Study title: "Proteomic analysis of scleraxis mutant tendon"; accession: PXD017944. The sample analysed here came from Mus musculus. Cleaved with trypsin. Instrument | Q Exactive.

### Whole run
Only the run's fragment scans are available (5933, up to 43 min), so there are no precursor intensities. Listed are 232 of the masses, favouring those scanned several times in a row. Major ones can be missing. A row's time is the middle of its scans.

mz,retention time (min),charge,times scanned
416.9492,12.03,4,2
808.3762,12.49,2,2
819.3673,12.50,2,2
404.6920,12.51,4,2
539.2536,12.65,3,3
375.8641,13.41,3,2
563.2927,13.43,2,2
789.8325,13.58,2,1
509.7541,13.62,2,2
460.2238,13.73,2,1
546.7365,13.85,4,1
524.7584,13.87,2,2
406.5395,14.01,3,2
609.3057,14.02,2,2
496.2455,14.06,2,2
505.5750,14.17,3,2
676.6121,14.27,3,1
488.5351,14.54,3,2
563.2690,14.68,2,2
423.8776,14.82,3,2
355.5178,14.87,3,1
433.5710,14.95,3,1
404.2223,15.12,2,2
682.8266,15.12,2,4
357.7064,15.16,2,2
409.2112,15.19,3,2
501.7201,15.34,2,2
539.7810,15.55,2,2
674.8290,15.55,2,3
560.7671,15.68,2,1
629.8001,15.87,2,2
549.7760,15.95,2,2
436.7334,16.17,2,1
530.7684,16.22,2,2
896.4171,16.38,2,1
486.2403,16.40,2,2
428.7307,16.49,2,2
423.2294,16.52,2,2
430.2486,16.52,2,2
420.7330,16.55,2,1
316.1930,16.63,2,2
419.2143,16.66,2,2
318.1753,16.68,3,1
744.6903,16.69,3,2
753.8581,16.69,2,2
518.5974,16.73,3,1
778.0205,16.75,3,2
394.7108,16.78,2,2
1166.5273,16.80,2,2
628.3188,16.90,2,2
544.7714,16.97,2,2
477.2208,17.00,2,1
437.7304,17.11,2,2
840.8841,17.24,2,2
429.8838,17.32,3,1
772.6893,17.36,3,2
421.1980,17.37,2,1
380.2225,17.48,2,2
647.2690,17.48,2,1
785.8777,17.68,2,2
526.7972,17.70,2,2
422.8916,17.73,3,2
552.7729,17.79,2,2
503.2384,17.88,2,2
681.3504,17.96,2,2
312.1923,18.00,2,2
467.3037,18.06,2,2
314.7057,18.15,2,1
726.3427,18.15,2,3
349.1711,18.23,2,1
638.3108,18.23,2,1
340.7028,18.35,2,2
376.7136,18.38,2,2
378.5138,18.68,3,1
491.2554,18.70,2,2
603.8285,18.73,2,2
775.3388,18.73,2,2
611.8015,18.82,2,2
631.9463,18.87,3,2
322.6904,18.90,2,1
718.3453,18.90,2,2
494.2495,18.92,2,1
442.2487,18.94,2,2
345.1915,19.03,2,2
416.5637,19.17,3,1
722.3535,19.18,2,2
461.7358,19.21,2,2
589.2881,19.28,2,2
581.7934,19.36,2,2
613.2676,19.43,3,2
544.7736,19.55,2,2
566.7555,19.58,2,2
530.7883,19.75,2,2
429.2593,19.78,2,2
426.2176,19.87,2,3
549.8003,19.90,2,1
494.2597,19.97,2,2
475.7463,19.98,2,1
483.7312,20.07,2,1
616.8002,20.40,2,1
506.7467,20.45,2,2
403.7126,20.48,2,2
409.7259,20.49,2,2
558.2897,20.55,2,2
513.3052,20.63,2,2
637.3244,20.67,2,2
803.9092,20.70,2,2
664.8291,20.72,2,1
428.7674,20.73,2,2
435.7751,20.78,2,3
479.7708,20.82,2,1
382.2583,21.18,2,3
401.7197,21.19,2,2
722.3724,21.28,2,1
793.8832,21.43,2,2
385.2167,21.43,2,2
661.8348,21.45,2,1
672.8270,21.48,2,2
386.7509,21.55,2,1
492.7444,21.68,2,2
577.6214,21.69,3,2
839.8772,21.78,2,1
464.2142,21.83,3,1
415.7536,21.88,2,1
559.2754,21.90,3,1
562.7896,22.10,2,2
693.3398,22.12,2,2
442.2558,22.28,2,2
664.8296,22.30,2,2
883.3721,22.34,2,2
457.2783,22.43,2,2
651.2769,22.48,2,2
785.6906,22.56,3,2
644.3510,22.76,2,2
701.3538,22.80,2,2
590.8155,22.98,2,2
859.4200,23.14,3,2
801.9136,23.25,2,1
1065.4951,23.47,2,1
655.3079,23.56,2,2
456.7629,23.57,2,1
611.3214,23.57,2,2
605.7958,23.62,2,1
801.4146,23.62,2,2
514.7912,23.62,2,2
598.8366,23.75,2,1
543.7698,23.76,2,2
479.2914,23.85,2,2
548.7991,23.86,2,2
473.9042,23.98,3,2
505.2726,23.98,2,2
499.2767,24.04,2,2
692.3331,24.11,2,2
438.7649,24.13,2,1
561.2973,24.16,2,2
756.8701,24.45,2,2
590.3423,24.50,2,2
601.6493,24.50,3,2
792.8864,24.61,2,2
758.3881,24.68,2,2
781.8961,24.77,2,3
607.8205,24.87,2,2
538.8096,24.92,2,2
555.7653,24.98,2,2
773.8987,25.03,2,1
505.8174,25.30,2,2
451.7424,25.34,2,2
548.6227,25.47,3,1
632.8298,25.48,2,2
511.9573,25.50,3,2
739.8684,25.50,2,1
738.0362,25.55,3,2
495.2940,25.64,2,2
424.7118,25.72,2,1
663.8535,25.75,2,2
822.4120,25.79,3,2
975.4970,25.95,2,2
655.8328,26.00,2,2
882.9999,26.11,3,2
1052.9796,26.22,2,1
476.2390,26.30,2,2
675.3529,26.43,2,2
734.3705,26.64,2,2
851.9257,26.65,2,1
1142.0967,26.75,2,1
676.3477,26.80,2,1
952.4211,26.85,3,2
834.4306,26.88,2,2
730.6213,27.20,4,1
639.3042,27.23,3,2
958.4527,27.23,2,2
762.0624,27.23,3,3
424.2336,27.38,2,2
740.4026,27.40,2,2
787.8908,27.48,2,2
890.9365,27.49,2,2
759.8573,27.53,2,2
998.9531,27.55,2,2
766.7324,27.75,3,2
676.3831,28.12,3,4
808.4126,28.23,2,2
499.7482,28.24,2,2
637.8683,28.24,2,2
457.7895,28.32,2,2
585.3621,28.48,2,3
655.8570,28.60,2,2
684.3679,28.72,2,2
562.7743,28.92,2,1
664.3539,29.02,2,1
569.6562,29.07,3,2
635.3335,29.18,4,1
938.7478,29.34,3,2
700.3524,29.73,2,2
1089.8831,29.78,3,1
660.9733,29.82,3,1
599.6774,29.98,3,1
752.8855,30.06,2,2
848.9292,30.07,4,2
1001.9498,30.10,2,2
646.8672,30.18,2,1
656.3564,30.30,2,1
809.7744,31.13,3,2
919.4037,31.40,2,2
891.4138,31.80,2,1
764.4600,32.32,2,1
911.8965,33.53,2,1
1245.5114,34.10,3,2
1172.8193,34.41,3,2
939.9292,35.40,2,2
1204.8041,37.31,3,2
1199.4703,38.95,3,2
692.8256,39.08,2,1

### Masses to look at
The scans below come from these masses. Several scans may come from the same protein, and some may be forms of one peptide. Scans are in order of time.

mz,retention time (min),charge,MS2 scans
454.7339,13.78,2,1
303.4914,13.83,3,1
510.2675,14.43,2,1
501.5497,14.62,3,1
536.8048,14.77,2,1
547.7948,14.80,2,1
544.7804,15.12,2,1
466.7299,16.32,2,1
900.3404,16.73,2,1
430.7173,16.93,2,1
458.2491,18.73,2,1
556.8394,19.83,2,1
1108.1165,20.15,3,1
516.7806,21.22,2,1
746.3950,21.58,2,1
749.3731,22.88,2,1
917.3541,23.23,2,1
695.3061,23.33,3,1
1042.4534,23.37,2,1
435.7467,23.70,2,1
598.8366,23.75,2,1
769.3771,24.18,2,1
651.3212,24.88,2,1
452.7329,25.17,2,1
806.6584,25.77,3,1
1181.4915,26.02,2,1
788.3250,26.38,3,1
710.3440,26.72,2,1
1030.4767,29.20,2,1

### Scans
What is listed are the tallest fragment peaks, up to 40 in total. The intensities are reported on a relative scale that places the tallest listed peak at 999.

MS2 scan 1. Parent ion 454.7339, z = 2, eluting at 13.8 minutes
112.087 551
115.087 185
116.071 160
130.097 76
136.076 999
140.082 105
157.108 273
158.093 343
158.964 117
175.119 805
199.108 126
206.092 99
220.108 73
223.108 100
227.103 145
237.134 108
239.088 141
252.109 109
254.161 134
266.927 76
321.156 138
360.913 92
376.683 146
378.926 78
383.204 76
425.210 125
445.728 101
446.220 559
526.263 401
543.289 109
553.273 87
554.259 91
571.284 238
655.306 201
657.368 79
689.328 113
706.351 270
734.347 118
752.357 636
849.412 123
Candidate: RPETSYR - confident
Protein: Tenascin (Tnc, Q80YX1)
Matched peaks: 112.087 -> R-NH3 immonium, 136.076 -> Y immonium, 157.108 -> y1-H2O, 158.093 -> y1-NH3, 175.119 -> y1, 199.108 -> internal PE-CO, 227.103 -> internal PE, 237.134 -> b2-NH3, 254.161 -> b2, 321.156 -> y2-NH3, 376.683 -> y6²⁺, 383.204 -> b3, 425.210 -> y3, 445.728 -> precursor-H2O²⁺, 446.220 -> precursor-NH3²⁺, 526.263 -> y4, 543.289 -> a5, 553.273 -> b5-H2O, 554.259 -> b5-NH3, 571.284 -> b5, 655.306 -> y5, 706.351 -> a6, 734.347 -> b6, 752.357 -> y6

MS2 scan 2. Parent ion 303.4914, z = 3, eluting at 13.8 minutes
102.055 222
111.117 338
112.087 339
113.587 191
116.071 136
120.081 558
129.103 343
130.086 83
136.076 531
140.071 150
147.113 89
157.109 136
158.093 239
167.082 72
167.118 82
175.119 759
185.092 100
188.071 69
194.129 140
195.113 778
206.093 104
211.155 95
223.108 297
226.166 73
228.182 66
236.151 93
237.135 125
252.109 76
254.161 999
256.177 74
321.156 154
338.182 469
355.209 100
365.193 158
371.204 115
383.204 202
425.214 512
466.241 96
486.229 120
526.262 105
The same neutral mass as scan 1, in a different charge state and at about the same time. Shared peaks include scan 1's b2, b3, y1, y3 and y4.
Candidate: RPETSYR - confident
Protein: Tenascin (Tnc, Q80YX1)
Matched peaks: 102.055 -> E immonium, 112.087 -> R-NH3 immonium, 136.076 -> Y immonium, 157.109 -> y1-H2O, 158.093 -> y1-NH3, 175.119 -> y1, 226.166 -> a2, 236.151 -> b2-H2O, 237.135 -> b2-NH3, 254.161 -> b2, 321.156 -> y2-NH3, 338.182 -> y2, 355.209 -> a3, 365.193 -> b3-H2O, 383.204 -> b3, 425.214 -> y3, 466.241 -> b4-H2O, 526.262 -> y4

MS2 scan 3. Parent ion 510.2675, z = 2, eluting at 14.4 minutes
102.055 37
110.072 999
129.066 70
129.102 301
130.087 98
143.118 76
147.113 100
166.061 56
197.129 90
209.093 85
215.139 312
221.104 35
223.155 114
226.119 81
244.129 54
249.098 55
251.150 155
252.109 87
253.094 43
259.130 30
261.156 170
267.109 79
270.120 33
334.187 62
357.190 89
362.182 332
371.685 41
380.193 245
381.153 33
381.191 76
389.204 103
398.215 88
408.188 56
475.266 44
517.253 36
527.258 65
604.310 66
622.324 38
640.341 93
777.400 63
Candidate: EIHLEHNK - confident
Protein: Asporin (Aspn, Q99MQ4)
Matched peaks: 102.055 -> a1, 110.072 -> H immonium, 129.102 -> y1-H2O, 130.087 -> y1-NH3, 147.113 -> y1, 215.139 -> a2, 223.155 -> internal IH-CO, 244.129 -> y2-NH3, 249.098 -> internal EH-H2O, 251.150 -> internal IH, 252.109 -> internal HN, 261.156 -> y2, 267.109 -> internal EH, 362.182 -> b3-H2O, 380.193 -> b3, 381.153 -> internal EHN, 381.191 -> y3-NH3, 389.204 -> y6²⁺, 398.215 -> y3, 475.266 -> b4-H2O, 517.253 -> internal HLEH, 527.258 -> y4, 604.310 -> b5-H2O, 622.324 -> b5, 640.341 -> y5, 777.400 -> y6

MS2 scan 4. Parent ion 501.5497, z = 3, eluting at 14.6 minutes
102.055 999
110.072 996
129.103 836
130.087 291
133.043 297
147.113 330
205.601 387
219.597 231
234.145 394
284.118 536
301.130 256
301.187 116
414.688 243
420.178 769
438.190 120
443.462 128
Candidate: HYHEANEDC[Carbamidomethyl]ISK - fairly confident
Protein: C-type lectin domain family 3 member A (Clec3a, Q9EPW4)
Matched peaks: 102.055 -> E immonium, 110.072 -> H immonium, 129.103 -> y1-H2O, 130.087 -> y1-NH3, 133.043 -> C(cam) immonium, 147.113 -> y1, 219.597 -> b3²⁺, 234.145 -> y2, 284.118 -> b4²⁺, 301.130 -> b2, 420.178 -> b3-H2O, 438.190 -> b3

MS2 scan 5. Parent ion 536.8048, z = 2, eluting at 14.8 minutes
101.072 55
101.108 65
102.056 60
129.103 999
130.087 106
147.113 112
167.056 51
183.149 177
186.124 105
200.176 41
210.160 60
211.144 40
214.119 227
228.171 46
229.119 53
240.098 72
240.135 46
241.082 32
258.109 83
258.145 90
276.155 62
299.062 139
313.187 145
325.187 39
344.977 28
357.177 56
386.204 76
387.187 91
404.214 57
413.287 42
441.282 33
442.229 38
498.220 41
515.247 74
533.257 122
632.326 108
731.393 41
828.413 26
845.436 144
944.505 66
Candidate: KVNVVEQEK - confident
Protein: Alpha-enolase (Eno1, P17182)
Matched peaks: 101.072 -> Q immonium, 101.108 -> a1, 102.056 -> E immonium, 129.103 -> y1-H2O, 130.087 -> y1-NH3, 147.113 -> y1, 200.176 -> a2, 210.160 -> b2-H2O, 211.144 -> b2-NH3, 228.171 -> b2, 258.145 -> y2-H2O, 276.155 -> y2, 313.187 -> internal VNV, 325.187 -> b3-NH3, 357.177 -> internal VEQ, 386.204 -> y3-H2O, 387.187 -> y3-NH3, 404.214 -> y3, 413.287 -> a4, 441.282 -> b4, 442.229 -> internal NVVE, 515.247 -> y4-H2O, 533.257 -> y4, 632.326 -> y5, 731.393 -> y6, 828.413 -> y7-NH3, 845.436 -> y7, 944.505 -> y8

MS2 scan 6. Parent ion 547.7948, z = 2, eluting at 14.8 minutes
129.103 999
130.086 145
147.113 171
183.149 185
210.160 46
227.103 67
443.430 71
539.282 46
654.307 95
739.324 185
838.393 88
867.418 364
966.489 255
Compared with scan 5, the neutral mass is about 21.98 Da heavier. Shared peaks include scan 5's y1. Moved by the same mass: scan 5's y5 to 654.307, y7 to 867.418, y8 to 966.489.
Candidate: KVNVVEQEK + a sodium ion in place of a proton (+21.982 Da) (site open) - fairly confident
Protein: Alpha-enolase (Eno1, P17182)
Matched peaks: 129.103 -> y1-H2O, 130.086 -> y1-NH3, 147.113 -> y1, 210.160 -> b2-H2O, 539.282 -> precursor-NH3²⁺, 654.307 -> y5, 867.418 -> y7, 966.489 -> y8

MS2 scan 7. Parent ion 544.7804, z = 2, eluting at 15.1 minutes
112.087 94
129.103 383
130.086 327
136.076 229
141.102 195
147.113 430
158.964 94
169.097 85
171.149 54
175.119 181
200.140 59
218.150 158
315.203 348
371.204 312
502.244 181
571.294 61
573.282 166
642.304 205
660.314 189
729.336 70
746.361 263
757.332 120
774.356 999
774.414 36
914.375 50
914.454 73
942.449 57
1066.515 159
Candidate: RVDMASNPAK - confident
Protein: Tenascin (Tnc, Q80YX1)
Matched peaks: 112.087 -> R-NH3 immonium, 129.103 -> y1-H2O, 130.086 -> y1-NH3, 141.102 -> internal PA-CO, 147.113 -> y1, 169.097 -> internal PA, 200.140 -> y2-H2O, 218.150 -> y2, 315.203 -> y3, 371.204 -> b3, 502.244 -> b4, 573.282 -> b5, 642.304 -> b6-H2O, 660.314 -> b6, 746.361 -> a7, 757.332 -> b7-NH3, 774.356 -> b7, 914.454 -> a9, 942.449 -> b9

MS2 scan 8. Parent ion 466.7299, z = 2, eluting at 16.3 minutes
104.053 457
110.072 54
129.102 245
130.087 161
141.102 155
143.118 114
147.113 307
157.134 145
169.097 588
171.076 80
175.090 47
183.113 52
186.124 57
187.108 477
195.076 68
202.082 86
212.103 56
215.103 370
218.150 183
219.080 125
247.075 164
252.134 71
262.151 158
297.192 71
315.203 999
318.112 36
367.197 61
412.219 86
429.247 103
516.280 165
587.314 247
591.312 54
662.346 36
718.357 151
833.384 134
Compared with scan 7, this peptide measures about 156.10 Da lighter. Recurring here: that scan's y1, y2 and y3. Shifted by that mass: that scan's b3 to 215.103 (b2 here).
Candidate: VDMASNPAK - confident
Protein: Tenascin (Tnc, Q80YX1)
Matched peaks: 104.053 -> M immonium, 129.102 -> y1-H2O, 130.087 -> y1-NH3, 141.102 -> internal PA-CO, 147.113 -> y1, 169.097 -> internal PA, 187.108 -> a2, 202.082 -> internal SN, 212.103 -> internal NP, 215.103 -> b2, 218.150 -> y2, 219.080 -> internal DM-CO, 247.075 -> internal DM, 297.192 -> y3-H2O, 315.203 -> y3, 318.112 -> internal DMA, 412.219 -> y4-NH3, 429.247 -> y4, 516.280 -> y5, 587.314 -> y6, 718.357 -> y7, 833.384 -> y8

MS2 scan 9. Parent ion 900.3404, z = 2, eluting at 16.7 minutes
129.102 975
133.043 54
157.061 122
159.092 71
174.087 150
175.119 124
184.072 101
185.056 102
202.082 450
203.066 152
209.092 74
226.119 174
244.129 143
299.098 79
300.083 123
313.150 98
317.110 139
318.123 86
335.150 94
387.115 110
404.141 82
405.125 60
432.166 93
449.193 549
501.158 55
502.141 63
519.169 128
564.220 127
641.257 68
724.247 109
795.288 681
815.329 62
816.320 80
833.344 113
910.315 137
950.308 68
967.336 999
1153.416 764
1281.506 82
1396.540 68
Candidate: NSDSDKWGDAC[Carbamidomethyl]DNC[Carbamidomethyl]R - confident
Protein: Cartilage oligomeric matrix protein (Comp, Q9R0G6)
Matched peaks: 133.043 -> C(cam) immonium, 159.092 -> W immonium, 174.087 -> a2, 175.119 -> y1, 184.072 -> b2-H2O, 185.056 -> b2-NH3, 202.082 -> b2, 203.066 -> internal SD, 244.129 -> internal DK, 299.098 -> b3-H2O, 300.083 -> b3-NH3, 317.110 -> b3, 318.123 -> y2-NH3, 335.150 -> y2, 387.115 -> b4-NH3, 404.141 -> b4, 405.125 -> internal SDSD, 432.166 -> y3-NH3, 449.193 -> y3, 501.158 -> b5-H2O, 502.141 -> b5-NH3, 519.169 -> b5, 564.220 -> y4, 641.257 -> y10²⁺, 724.247 -> y5, 795.288 -> y6, 815.329 -> b7-H2O, 816.320 -> b7-NH3, 833.344 -> b7, 910.315 -> y7, 950.308 -> y8-NH3, 967.336 -> y8, 1153.416 -> y9, 1281.506 -> y10, 1396.540 -> y11

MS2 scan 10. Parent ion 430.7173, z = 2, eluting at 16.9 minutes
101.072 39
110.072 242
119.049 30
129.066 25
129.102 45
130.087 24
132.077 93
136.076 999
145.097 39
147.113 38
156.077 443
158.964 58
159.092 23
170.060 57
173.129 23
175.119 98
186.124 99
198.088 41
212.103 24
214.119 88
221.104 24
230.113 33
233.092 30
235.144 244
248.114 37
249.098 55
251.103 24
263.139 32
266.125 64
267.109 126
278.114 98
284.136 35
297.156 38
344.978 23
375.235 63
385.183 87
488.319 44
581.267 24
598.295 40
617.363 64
Candidate: VYNVTQH - fairly confident
Protein: Large ribosomal subunit protein eL21 (Rpl21, O09167)
Matched peaks: 101.072 -> Q immonium, 110.072 -> H immonium, 136.076 -> Y immonium, 156.077 -> y1, 186.124 -> internal NV-CO, 212.103 -> internal TQ-H2O, 214.119 -> internal NV, 230.113 -> internal TQ, 235.144 -> a2, 263.139 -> b2, 266.125 -> y2-H2O, 267.109 -> y2-NH3, 278.114 -> internal YN, 284.136 -> y2, 385.183 -> y3, 581.267 -> y5-NH3, 598.295 -> y5

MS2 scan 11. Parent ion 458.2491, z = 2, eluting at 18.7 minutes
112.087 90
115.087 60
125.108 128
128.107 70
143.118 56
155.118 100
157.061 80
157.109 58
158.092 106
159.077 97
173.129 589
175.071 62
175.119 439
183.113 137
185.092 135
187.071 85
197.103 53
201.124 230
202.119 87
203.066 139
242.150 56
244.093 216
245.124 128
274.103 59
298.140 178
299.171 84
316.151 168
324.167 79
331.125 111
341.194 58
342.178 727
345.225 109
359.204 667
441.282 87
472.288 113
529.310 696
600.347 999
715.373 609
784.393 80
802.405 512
Candidate: LSDAGLPSR - confident
Protein: Keratocan (Kera, O35367)
Matched peaks: 112.087 -> R-NH3 immonium, 157.109 -> y1-H2O, 158.092 -> y1-NH3, 159.077 -> internal DA-CO, 173.129 -> a2, 175.071 -> internal SD-CO, 175.119 -> y1, 183.113 -> b2-H2O, 185.092 -> internal PS, 187.071 -> internal DA, 201.124 -> b2, 203.066 -> internal SD, 242.150 -> internal AGL, 244.093 -> internal DAG, 245.124 -> y2-NH3, 274.103 -> internal SDA, 298.140 -> b3-H2O, 316.151 -> b3, 331.125 -> internal SDAG, 341.194 -> y3-H2O, 342.178 -> y3-NH3, 359.204 -> y3, 472.288 -> y4, 529.310 -> y5, 600.347 -> y6, 715.373 -> y7, 784.393 -> y8-H2O, 802.405 -> y8

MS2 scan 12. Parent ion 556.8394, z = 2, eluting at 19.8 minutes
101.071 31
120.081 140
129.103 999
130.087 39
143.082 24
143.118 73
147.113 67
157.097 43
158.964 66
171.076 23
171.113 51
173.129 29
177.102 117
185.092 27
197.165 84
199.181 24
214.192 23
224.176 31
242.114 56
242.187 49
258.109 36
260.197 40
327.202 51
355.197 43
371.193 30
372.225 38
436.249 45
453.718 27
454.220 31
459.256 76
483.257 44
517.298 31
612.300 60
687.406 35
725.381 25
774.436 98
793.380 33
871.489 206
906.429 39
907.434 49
Candidate: KIPSGLQELK - confident
Protein: Asporin (Aspn, Q99MQ4)
Matched peaks: 101.071 -> Q immonium, 129.103 -> y1-H2O, 130.087 -> y1-NH3, 147.113 -> y1, 214.192 -> a2, 224.176 -> b2-H2O, 242.114 -> internal PSG, 242.187 -> b2, 260.197 -> y2, 355.197 -> internal IPSG, 371.193 -> internal LQE, 436.249 -> y8²⁺, 483.257 -> internal PSGLQ, 517.298 -> y4, 612.300 -> internal PSGLQE, 687.406 -> y6, 774.436 -> y7, 871.489 -> y8

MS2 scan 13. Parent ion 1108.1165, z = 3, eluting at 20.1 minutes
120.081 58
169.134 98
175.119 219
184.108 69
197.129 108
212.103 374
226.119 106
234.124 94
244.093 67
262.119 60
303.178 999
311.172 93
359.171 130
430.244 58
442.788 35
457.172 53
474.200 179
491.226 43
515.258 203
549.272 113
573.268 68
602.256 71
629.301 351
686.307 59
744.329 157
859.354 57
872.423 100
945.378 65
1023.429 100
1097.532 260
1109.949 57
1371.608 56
Candidate: VPNFDQSDSDGDGVGDAC[Carbamidomethyl]DNC[Carbamidomethyl]PQKDNPDQR - fairly confident
Protein: Cartilage oligomeric matrix protein (Comp, Q9R0G6)
Matched peaks: 120.081 -> F immonium, 169.134 -> a2, 175.119 -> y1, 184.108 -> internal PN-CO, 197.129 -> b2, 212.103 -> internal PN, 226.119 -> internal PQ, 234.124 -> internal NF-CO, 244.093 -> internal DQ, 262.119 -> internal NF, 303.178 -> y2, 311.172 -> b3, 359.171 -> internal PNF, 474.200 -> internal PNFD, 515.258 -> y4, 549.272 -> y9²⁺, 573.268 -> b5, 602.256 -> internal PNFDQ, 629.301 -> y5, 686.307 -> y11²⁺, 744.329 -> y6, 859.354 -> y14²⁺, 872.423 -> y7, 945.378 -> y16²⁺, 1023.429 -> y18²⁺, 1097.532 -> y9, 1371.608 -> y11

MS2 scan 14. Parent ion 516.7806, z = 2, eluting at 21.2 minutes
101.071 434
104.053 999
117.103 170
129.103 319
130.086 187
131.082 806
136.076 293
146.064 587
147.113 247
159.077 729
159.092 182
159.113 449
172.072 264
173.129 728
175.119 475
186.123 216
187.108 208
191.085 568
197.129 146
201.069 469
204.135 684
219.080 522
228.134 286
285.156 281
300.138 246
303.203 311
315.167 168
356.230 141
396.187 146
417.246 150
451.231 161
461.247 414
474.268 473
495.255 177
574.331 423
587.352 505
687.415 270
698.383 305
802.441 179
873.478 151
Candidate: MSVQLGNVGK - confident
Protein: Asporin (Aspn, Q99MQ4)
Matched peaks: 101.071 -> Q immonium, 104.053 -> M immonium, 129.103 -> y1-H2O, 130.086 -> y1-NH3, 147.113 -> y1, 172.072 -> internal GN, 186.123 -> y2-H2O, 187.108 -> y2-NH3, 191.085 -> a2, 201.069 -> b2-H2O, 204.135 -> y2, 219.080 -> b2, 228.134 -> internal VQ, 285.156 -> internal LGN, 300.138 -> b3-H2O, 303.203 -> y3, 315.167 -> internal SVQ, 417.246 -> y4, 474.268 -> y5, 587.352 -> y6, 698.383 -> y7-NH3

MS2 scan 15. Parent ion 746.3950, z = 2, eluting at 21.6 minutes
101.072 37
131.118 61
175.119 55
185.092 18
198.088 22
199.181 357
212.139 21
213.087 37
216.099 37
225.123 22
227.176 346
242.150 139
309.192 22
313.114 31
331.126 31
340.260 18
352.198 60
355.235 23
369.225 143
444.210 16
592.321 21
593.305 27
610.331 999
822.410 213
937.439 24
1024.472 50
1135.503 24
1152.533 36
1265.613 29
Candidate: ILIQSDPDPGSPPR - confident
Protein: Tenascin XB (Tnxb, A0A5F8MPH8)
Matched peaks: 101.072 -> Q immonium, 175.119 -> y1, 185.092 -> internal SP, 198.088 -> internal QS-H2O, 199.181 -> a2, 213.087 -> internal DP, 216.099 -> internal QS, 227.176 -> b2, 242.150 -> internal IQ, 313.114 -> internal QSD-H2O, 331.126 -> internal QSD, 340.260 -> b3, 352.198 -> y3-NH3, 355.235 -> internal LIQ, 369.225 -> y3, 444.210 -> internal IQSD, 592.321 -> y6-H2O, 593.305 -> y6-NH3, 610.331 -> y6, 822.410 -> y8, 937.439 -> y9, 1024.472 -> y10, 1135.503 -> y11-NH3, 1152.533 -> y11, 1265.613 -> y12

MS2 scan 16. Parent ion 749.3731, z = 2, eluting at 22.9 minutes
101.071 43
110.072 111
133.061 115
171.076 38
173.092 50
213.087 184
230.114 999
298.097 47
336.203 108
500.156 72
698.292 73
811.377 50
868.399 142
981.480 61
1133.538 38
Candidate: VVHC[Carbamidomethyl]SDLGLTSVPN - confident
Protein: Asporin (Aspn, Q99MQ4)
Matched peaks: 110.072 -> H immonium, 133.061 -> y1, 213.087 -> y2-NH3, 230.114 -> y2, 298.097 -> internal HC[Carbamidomethyl], 336.203 -> b3, 500.156 -> internal HC[Carbamidomethyl]SD, 698.292 -> b6, 811.377 -> b7, 868.399 -> b8, 981.480 -> b9

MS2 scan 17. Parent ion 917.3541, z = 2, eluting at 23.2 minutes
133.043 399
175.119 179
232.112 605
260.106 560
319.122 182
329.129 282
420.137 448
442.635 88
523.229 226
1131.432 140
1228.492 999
Candidate: C[Carbamidomethyl]VC[Carbamidomethyl]WPGYSGEDC[Carbamidomethyl]STR - fairly confident
Protein: Tenascin XB (Tnxb, A0A5F8MPH8)
Matched peaks: 133.043 -> a1, 175.119 -> y1, 232.112 -> a2, 260.106 -> b2, 420.137 -> b3, 523.229 -> y4, 1131.432 -> y10, 1228.492 -> y11

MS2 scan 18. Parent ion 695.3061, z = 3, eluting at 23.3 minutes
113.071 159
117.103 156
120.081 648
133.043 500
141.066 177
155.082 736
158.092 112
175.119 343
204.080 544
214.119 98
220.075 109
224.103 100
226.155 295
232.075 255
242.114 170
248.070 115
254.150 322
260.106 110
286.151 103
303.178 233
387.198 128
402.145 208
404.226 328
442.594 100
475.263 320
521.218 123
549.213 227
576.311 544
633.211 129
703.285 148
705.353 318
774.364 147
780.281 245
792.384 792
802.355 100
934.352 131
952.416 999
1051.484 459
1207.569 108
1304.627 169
Candidate: C[Carbamidomethyl]APGSC[Carbamidomethyl]FPGVVC[Carbamidomethyl]SETATGAR - confident
Protein: Cartilage oligomeric matrix protein (Comp, Q9R0G6)
Matched peaks: 120.081 -> F immonium, 133.043 -> a1, 155.082 -> internal PG, 158.092 -> y1-NH3, 175.119 -> y1, 204.080 -> a2, 220.075 -> internal SC[Carbamidomethyl]-CO, 224.103 -> internal PGS-H2O, 232.075 -> b2, 242.114 -> internal PGS, 248.070 -> internal SC[Carbamidomethyl], 254.150 -> internal PGV, 260.106 -> internal VC[Carbamidomethyl], 286.151 -> y3-NH3, 303.178 -> y3, 387.198 -> y4-NH3, 402.145 -> internal PGSC[Carbamidomethyl], 404.226 -> y4, 475.263 -> y5, 549.213 -> internal PGSC[Carbamidomethyl]F, 576.311 -> y6, 633.211 -> b6, 705.353 -> y7, 780.281 -> b7, 792.384 -> y8, 934.352 -> b9, 952.416 -> y9, 1051.484 -> y10, 1207.569 -> y12, 1304.627 -> y13

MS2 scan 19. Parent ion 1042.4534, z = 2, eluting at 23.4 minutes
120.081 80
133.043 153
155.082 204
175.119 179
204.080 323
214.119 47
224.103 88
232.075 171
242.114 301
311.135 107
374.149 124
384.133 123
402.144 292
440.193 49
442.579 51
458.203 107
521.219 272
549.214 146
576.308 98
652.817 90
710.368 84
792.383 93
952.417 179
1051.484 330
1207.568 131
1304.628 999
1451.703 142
Same neutral mass as scan 18, in a different charge state and at about the same time. The peaks in common include that scan's b2, y1, y6, y8, y9, y10, y12 and y13.
Candidate: C[Carbamidomethyl]APGSC[Carbamidomethyl]FPGVVC[Carbamidomethyl]SETATGAR - fairly confident
Protein: Cartilage oligomeric matrix protein (Comp, Q9R0G6)
Matched peaks: 120.081 -> F immonium, 133.043 -> a1, 155.082 -> internal PG, 175.119 -> y1, 204.080 -> a2, 224.103 -> internal PGS-H2O, 232.075 -> b2, 242.114 -> internal PGS, 402.144 -> internal PGSC[Carbamidomethyl], 549.214 -> internal PGSC[Carbamidomethyl]F, 576.308 -> y6, 652.817 -> y13²⁺, 792.383 -> y8, 952.417 -> y9, 1051.484 -> y10, 1207.568 -> y12, 1304.628 -> y13, 1451.703 -> y14

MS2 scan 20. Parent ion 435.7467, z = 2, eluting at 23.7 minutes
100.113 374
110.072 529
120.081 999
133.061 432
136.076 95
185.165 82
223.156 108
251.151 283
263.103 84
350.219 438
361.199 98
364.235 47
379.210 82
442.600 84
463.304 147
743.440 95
Candidate: VIHLQFN - fairly confident
Protein: Mimecan (Ogn, Q62000)
Matched peaks: 110.072 -> H immonium, 120.081 -> F immonium, 133.061 -> y1, 185.165 -> a2, 223.156 -> internal IH-CO, 251.151 -> internal IH, 263.103 -> y2-NH3, 350.219 -> b3, 361.199 -> b6-NH3²⁺, 364.235 -> internal IHL, 379.210 -> internal HLQ, 463.304 -> b4

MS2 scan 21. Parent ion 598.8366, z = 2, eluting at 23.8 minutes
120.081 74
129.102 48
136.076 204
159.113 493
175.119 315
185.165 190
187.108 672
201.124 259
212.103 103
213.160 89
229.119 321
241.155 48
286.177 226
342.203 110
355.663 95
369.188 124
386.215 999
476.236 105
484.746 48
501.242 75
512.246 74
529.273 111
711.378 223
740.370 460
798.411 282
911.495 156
Candidate: SVVISPLDPNR - confident
Protein: Tenascin XB (Tnxb, A0A5F8MPH8)
Matched peaks: 159.113 -> a2, 175.119 -> y1, 185.165 -> internal VI-CO, 187.108 -> b2, 201.124 -> internal IS, 212.103 -> internal PN, 213.160 -> internal VI, 229.119 -> internal LD, 286.177 -> b3, 369.188 -> y3-NH3, 386.215 -> y3, 501.242 -> y4, 711.378 -> y6, 798.411 -> y7, 911.495 -> y8

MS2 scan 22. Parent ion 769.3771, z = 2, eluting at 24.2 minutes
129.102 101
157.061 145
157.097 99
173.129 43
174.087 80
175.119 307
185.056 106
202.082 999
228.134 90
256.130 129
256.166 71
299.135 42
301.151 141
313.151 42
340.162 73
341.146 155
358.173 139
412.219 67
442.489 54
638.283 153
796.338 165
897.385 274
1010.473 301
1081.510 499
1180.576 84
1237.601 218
Candidate: SNVGVALTFNC[Carbamidomethyl]AER - confident
Protein: Cartilage intermediate layer protein 1 (Cilp, Q66K08)
Matched peaks: 129.102 -> internal VG-CO, 157.097 -> internal VG, 174.087 -> a2, 175.119 -> y1, 185.056 -> b2-NH3, 202.082 -> b2, 228.134 -> internal GVA, 256.166 -> internal VGV, 301.151 -> b3, 340.162 -> b4-H2O, 341.146 -> b4-NH3, 358.173 -> b4, 796.338 -> y6, 897.385 -> y7, 1010.473 -> y8, 1081.510 -> y9, 1180.576 -> y10, 1237.601 -> y11

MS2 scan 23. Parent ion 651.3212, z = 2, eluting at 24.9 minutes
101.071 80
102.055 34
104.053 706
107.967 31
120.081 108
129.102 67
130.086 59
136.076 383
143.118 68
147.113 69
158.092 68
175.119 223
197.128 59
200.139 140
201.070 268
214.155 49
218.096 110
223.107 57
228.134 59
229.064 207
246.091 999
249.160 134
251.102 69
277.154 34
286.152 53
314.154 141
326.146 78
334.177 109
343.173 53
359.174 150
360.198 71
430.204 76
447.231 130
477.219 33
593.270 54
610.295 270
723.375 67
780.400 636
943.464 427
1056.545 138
Candidate: MNLYGIYSGQR - confident
Protein: Tenascin XB (Tnxb, A0A5F8MPH8)
Matched peaks: 101.071 -> Q immonium, 104.053 -> M immonium, 136.076 -> Y immonium, 158.092 -> y1-NH3, 175.119 -> y1, 200.139 -> internal NL-CO, 218.096 -> a2, 223.107 -> internal YS-CO, 228.134 -> internal NL, 229.064 -> b2-NH3, 246.091 -> b2, 249.160 -> internal LY-CO, 251.102 -> internal YS, 277.154 -> internal LY, 286.152 -> y2-NH3, 334.177 -> internal LYG, 343.173 -> y3-NH3, 359.174 -> b3, 360.198 -> y3, 430.204 -> y4-NH3, 447.231 -> y4, 593.270 -> y5-NH3, 610.295 -> y5, 723.375 -> y6, 780.400 -> y7, 943.464 -> y8, 1056.545 -> y9

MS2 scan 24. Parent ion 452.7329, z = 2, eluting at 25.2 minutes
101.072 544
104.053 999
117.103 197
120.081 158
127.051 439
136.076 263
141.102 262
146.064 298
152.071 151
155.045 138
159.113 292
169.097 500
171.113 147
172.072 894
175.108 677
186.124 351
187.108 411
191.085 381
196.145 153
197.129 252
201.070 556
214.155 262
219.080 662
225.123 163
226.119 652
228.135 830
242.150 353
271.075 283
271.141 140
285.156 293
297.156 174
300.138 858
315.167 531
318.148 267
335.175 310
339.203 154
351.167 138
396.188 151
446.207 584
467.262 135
Candidate: MSVQLGNVG - confident
Protein: Asporin (Aspn, Q99MQ4)
Matched peaks: 101.072 -> Q immonium, 104.053 -> M immonium, 175.108 -> y2, 191.085 -> a2, 201.070 -> b2-H2O, 219.080 -> b2, 271.141 -> y3-H2O, 285.156 -> internal LGN, 297.156 -> internal SVQ-H2O, 300.138 -> b3-H2O, 315.167 -> internal SVQ, 318.148 -> b3, 446.207 -> b4

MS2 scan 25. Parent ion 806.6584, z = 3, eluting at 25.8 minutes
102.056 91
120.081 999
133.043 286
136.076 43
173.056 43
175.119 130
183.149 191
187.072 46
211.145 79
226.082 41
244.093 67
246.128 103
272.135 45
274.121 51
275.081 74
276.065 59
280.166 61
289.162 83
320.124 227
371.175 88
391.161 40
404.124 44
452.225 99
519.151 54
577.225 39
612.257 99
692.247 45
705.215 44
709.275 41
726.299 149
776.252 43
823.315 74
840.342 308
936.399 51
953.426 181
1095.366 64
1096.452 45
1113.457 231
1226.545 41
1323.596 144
Candidate: DGFAGEDC[Carbamidomethyl]NEPLC[Carbamidomethyl]LNNC[Carbamidomethyl]YNR - confident
Protein: Tenascin (Tnc, Q80YX1)
Matched peaks: 102.056 -> E immonium, 120.081 -> F immonium, 133.043 -> C(cam) immonium, 136.076 -> Y immonium, 173.056 -> b2, 175.119 -> y1, 183.149 -> internal PL-CO, 187.072 -> internal GE, 211.145 -> internal PL, 226.082 -> internal NE-H2O, 244.093 -> internal NE, 246.128 -> internal LC[Carbamidomethyl]-CO, 272.135 -> y2-NH3, 274.121 -> internal LC[Carbamidomethyl], 275.081 -> internal C[Carbamidomethyl]N, 276.065 -> internal DC[Carbamidomethyl], 289.162 -> y2, 320.124 -> b3, 371.175 -> internal PLC[Carbamidomethyl], 391.161 -> b4, 404.124 -> internal C[Carbamidomethyl]NE, 452.225 -> y3, 519.151 -> internal EDC[Carbamidomethyl]N, 577.225 -> b6, 612.257 -> y4, 692.247 -> b7, 709.275 -> y5-NH3, 726.299 -> y5, 823.315 -> y6-NH3, 840.342 -> y6, 936.399 -> y7-NH3, 953.426 -> y7, 1095.366 -> b10, 1113.457 -> y8, 1226.545 -> y9, 1323.596 -> y10

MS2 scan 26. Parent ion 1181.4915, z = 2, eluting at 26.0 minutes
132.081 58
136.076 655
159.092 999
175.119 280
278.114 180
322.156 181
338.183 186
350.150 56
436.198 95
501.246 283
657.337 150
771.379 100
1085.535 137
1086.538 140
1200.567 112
Candidate: GGYWYNC[Carbamidomethyl]C[Carbamidomethyl]TDSNLNGVYYR - fairly confident
Protein: Angiopoietin-related protein 7 (Angptl7, Q8R1Q3)
Matched peaks: 136.076 -> Y immonium, 159.092 -> W immonium, 175.119 -> y1, 278.114 -> b3, 322.156 -> internal YW-CO, 338.183 -> y2, 350.150 -> internal YW, 501.246 -> y3, 657.337 -> y5, 771.379 -> y6, 1085.535 -> y9, 1086.538 -> y9 isotope, 1200.567 -> y10

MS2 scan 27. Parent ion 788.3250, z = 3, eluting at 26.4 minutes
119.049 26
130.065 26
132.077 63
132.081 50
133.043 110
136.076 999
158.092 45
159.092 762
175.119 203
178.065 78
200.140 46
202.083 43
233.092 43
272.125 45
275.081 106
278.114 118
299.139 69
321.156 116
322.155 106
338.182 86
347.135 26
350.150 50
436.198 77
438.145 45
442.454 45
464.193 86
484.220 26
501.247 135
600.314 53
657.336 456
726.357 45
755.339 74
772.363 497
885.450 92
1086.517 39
Compared with scan 26, this peptide measures about 0.98 Da heavier. The peaks in common include scan 26's b3, y1, y2, y3 and y5. Moved by the same mass: scan 26's y6 to 772.363, y9 to 1086.517.
Candidate: GGYWYNC[Carbamidomethyl]C[Carbamidomethyl]TDSNLN[Deamidated]GVYYR - confident
Protein: Angiopoietin-related protein 7 (Angptl7, Q8R1Q3)
Matched peaks: 133.043 -> C(cam) immonium, 136.076 -> Y immonium, 158.092 -> y1-NH3, 159.092 -> W immonium, 175.119 -> y1, 202.083 -> internal SN, 272.125 -> internal N[Deamidated]GV, 275.081 -> internal NC[Carbamidomethyl], 278.114 -> b3, 321.156 -> y2-NH3, 322.155 -> internal YW-CO, 338.182 -> y2, 350.150 -> internal YW, 436.198 -> a4, 438.145 -> internal YNC[Carbamidomethyl], 464.193 -> b4, 484.220 -> y3-NH3, 501.247 -> y3, 600.314 -> y4, 657.336 -> y5, 755.339 -> y6-NH3, 772.363 -> y6, 885.450 -> y7, 1086.517 -> y9

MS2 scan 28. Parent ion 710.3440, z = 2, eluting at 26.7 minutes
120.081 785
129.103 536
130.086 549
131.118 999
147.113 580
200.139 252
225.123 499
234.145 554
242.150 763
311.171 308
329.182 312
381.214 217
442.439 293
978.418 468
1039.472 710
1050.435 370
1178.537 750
Candidate: LQSLFESPDFSK, carrying a sodium ion in place of a proton (+21.982 Da) at an undetermined site - fairly confident
Protein: Pigment epithelium-derived factor (Serpinf1, P97298)
Matched peaks: 120.081 -> F immonium, 129.103 -> y1-H2O, 130.086 -> y1-NH3, 147.113 -> y1, 225.123 -> b2-NH3, 234.145 -> y2, 242.150 -> b2, 311.171 -> b3-H2O, 329.182 -> b3, 381.214 -> y3, 978.418 -> y8, 1039.472 -> b9, 1178.537 -> y10

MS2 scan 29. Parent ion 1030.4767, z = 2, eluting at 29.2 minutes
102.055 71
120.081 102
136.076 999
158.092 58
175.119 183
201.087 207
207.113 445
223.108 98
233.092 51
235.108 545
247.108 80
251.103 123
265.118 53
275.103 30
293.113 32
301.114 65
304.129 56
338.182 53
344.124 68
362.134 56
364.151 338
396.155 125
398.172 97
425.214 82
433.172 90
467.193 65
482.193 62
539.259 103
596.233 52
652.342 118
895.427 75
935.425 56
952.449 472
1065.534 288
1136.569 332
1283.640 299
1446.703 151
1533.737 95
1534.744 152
Candidate: YAEYSYFALGNELNSYR - confident
Protein: Angiopoietin-related protein 7 (Angptl7, Q8R1Q3)
Matched peaks: 102.055 -> E immonium, 120.081 -> F immonium, 136.076 -> Y immonium, 158.092 -> y1-NH3, 175.119 -> y1, 201.087 -> internal AE, 207.113 -> a2, 223.108 -> internal YS-CO, 233.092 -> internal YS-H2O, 235.108 -> b2, 251.103 -> internal YS, 265.118 -> internal EY-CO, 275.103 -> internal EY-H2O, 293.113 -> internal EY, 301.114 -> internal GNE, 338.182 -> y2, 364.151 -> b3, 398.172 -> internal SYF, 425.214 -> y3, 539.259 -> y4, 596.233 -> b5-H2O, 652.342 -> y5, 895.427 -> y7, 935.425 -> y8-NH3, 952.449 -> y8, 1065.534 -> y9, 1136.569 -> y10, 1283.640 -> y11, 1446.703 -> y12, 1533.737 -> y13, 1534.744 -> y13 isotope

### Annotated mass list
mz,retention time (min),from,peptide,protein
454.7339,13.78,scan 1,RPETSYR,Tnc
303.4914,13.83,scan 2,RPETSYR,Tnc
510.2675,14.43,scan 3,EIHLEHNK,Aspn
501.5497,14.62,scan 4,HYHEANEDC[Carbamidomethyl]ISK,Clec3a
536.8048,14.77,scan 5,KVNVVEQEK,Eno1
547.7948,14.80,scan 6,"KVNVVEQEK, carrying a sodium ion in place of a proton (+21.982 Da) at an undetermined site",Eno1
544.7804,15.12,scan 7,RVDMASNPAK,Tnc
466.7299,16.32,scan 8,VDMASNPAK,Tnc
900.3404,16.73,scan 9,NSDSDKWGDAC[Carbamidomethyl]DNC[Carbamidomethyl]R,Comp
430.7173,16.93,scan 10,VYNVTQH,Rpl21
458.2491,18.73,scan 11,LSDAGLPSR,Kera
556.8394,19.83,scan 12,KIPSGLQELK,Aspn
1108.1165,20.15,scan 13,VPNFDQSDSDGDGVGDAC[Carbamidomethyl]DNC[Carbamidomethyl]PQKDNPDQR,Comp
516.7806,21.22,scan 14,MSVQLGNVGK,Aspn
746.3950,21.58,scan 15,ILIQSDPDPGSPPR,Tnxb
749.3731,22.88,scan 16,VVHC[Carbamidomethyl]SDLGLTSVPN,Aspn
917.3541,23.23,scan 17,C[Carbamidomethyl]VC[Carbamidomethyl]WPGYSGEDC[Carbamidomethyl]STR,Tnxb
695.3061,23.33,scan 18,C[Carbamidomethyl]APGSC[Carbamidomethyl]FPGVVC[Carbamidomethyl]SETATGAR,Comp
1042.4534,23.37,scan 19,C[Carbamidomethyl]APGSC[Carbamidomethyl]FPGVVC[Carbamidomethyl]SETATGAR,Comp
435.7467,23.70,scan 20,VIHLQFN,Ogn
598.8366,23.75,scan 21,SVVISPLDPNR,Tnxb
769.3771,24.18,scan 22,SNVGVALTFNC[Carbamidomethyl]AER,Cilp
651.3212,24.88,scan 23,MNLYGIYSGQR,Tnxb
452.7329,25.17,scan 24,MSVQLGNVG,Aspn
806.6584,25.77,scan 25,DGFAGEDC[Carbamidomethyl]NEPLC[Carbamidomethyl]LNNC[Carbamidomethyl]YNR,Tnc
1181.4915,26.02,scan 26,GGYWYNC[Carbamidomethyl]C[Carbamidomethyl]TDSNLNGVYYR,Angptl7
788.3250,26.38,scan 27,GGYWYNC[Carbamidomethyl]C[Carbamidomethyl]TDSNLN[Deamidated]GVYYR,Angptl7
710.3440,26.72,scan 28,LQSLFESPDFSK + a sodium ion in place of a proton (+21.982 Da) (site open),Serpinf1
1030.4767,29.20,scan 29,YAEYSYFALGNELNSYR,Angptl7

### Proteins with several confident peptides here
- Scans 1, 2, 7, 8 and 25: 4 peptides of Tenascin (Tnc, Q80YX1). These scans cover residues 272-291, 763-769 and 877-886 of its 2110 residues.
- Scans 3, 12, 14, 16 and 24: 5 peptides of Asporin (Aspn, Q99MQ4). These scans cover residues 78-91, 286-293, 296-305 and 364-373 of its 373 residues.
- Scans 9, 13, 18 and 19: 3 peptides of Cartilage oligomeric matrix protein (Comp, Q9R0G6). These scans cover residues 89-108, 336-350 and 388-417 of its 755 residues.
- Scans 15, 17, 21 and 23: 4 peptides of Tenascin XB (Tnxb, A0A5F8MPH8). These scans cover residues 344-358, 1376-1389, 1439-1449 and 2582-2592 of its 4356 residues.
- Scans 26, 27 and 29: 2 peptides of Angiopoietin-related protein 7 (Angptl7, Q8R1Q3). These scans cover residues 223-239 and 282-300 of its 337 residues.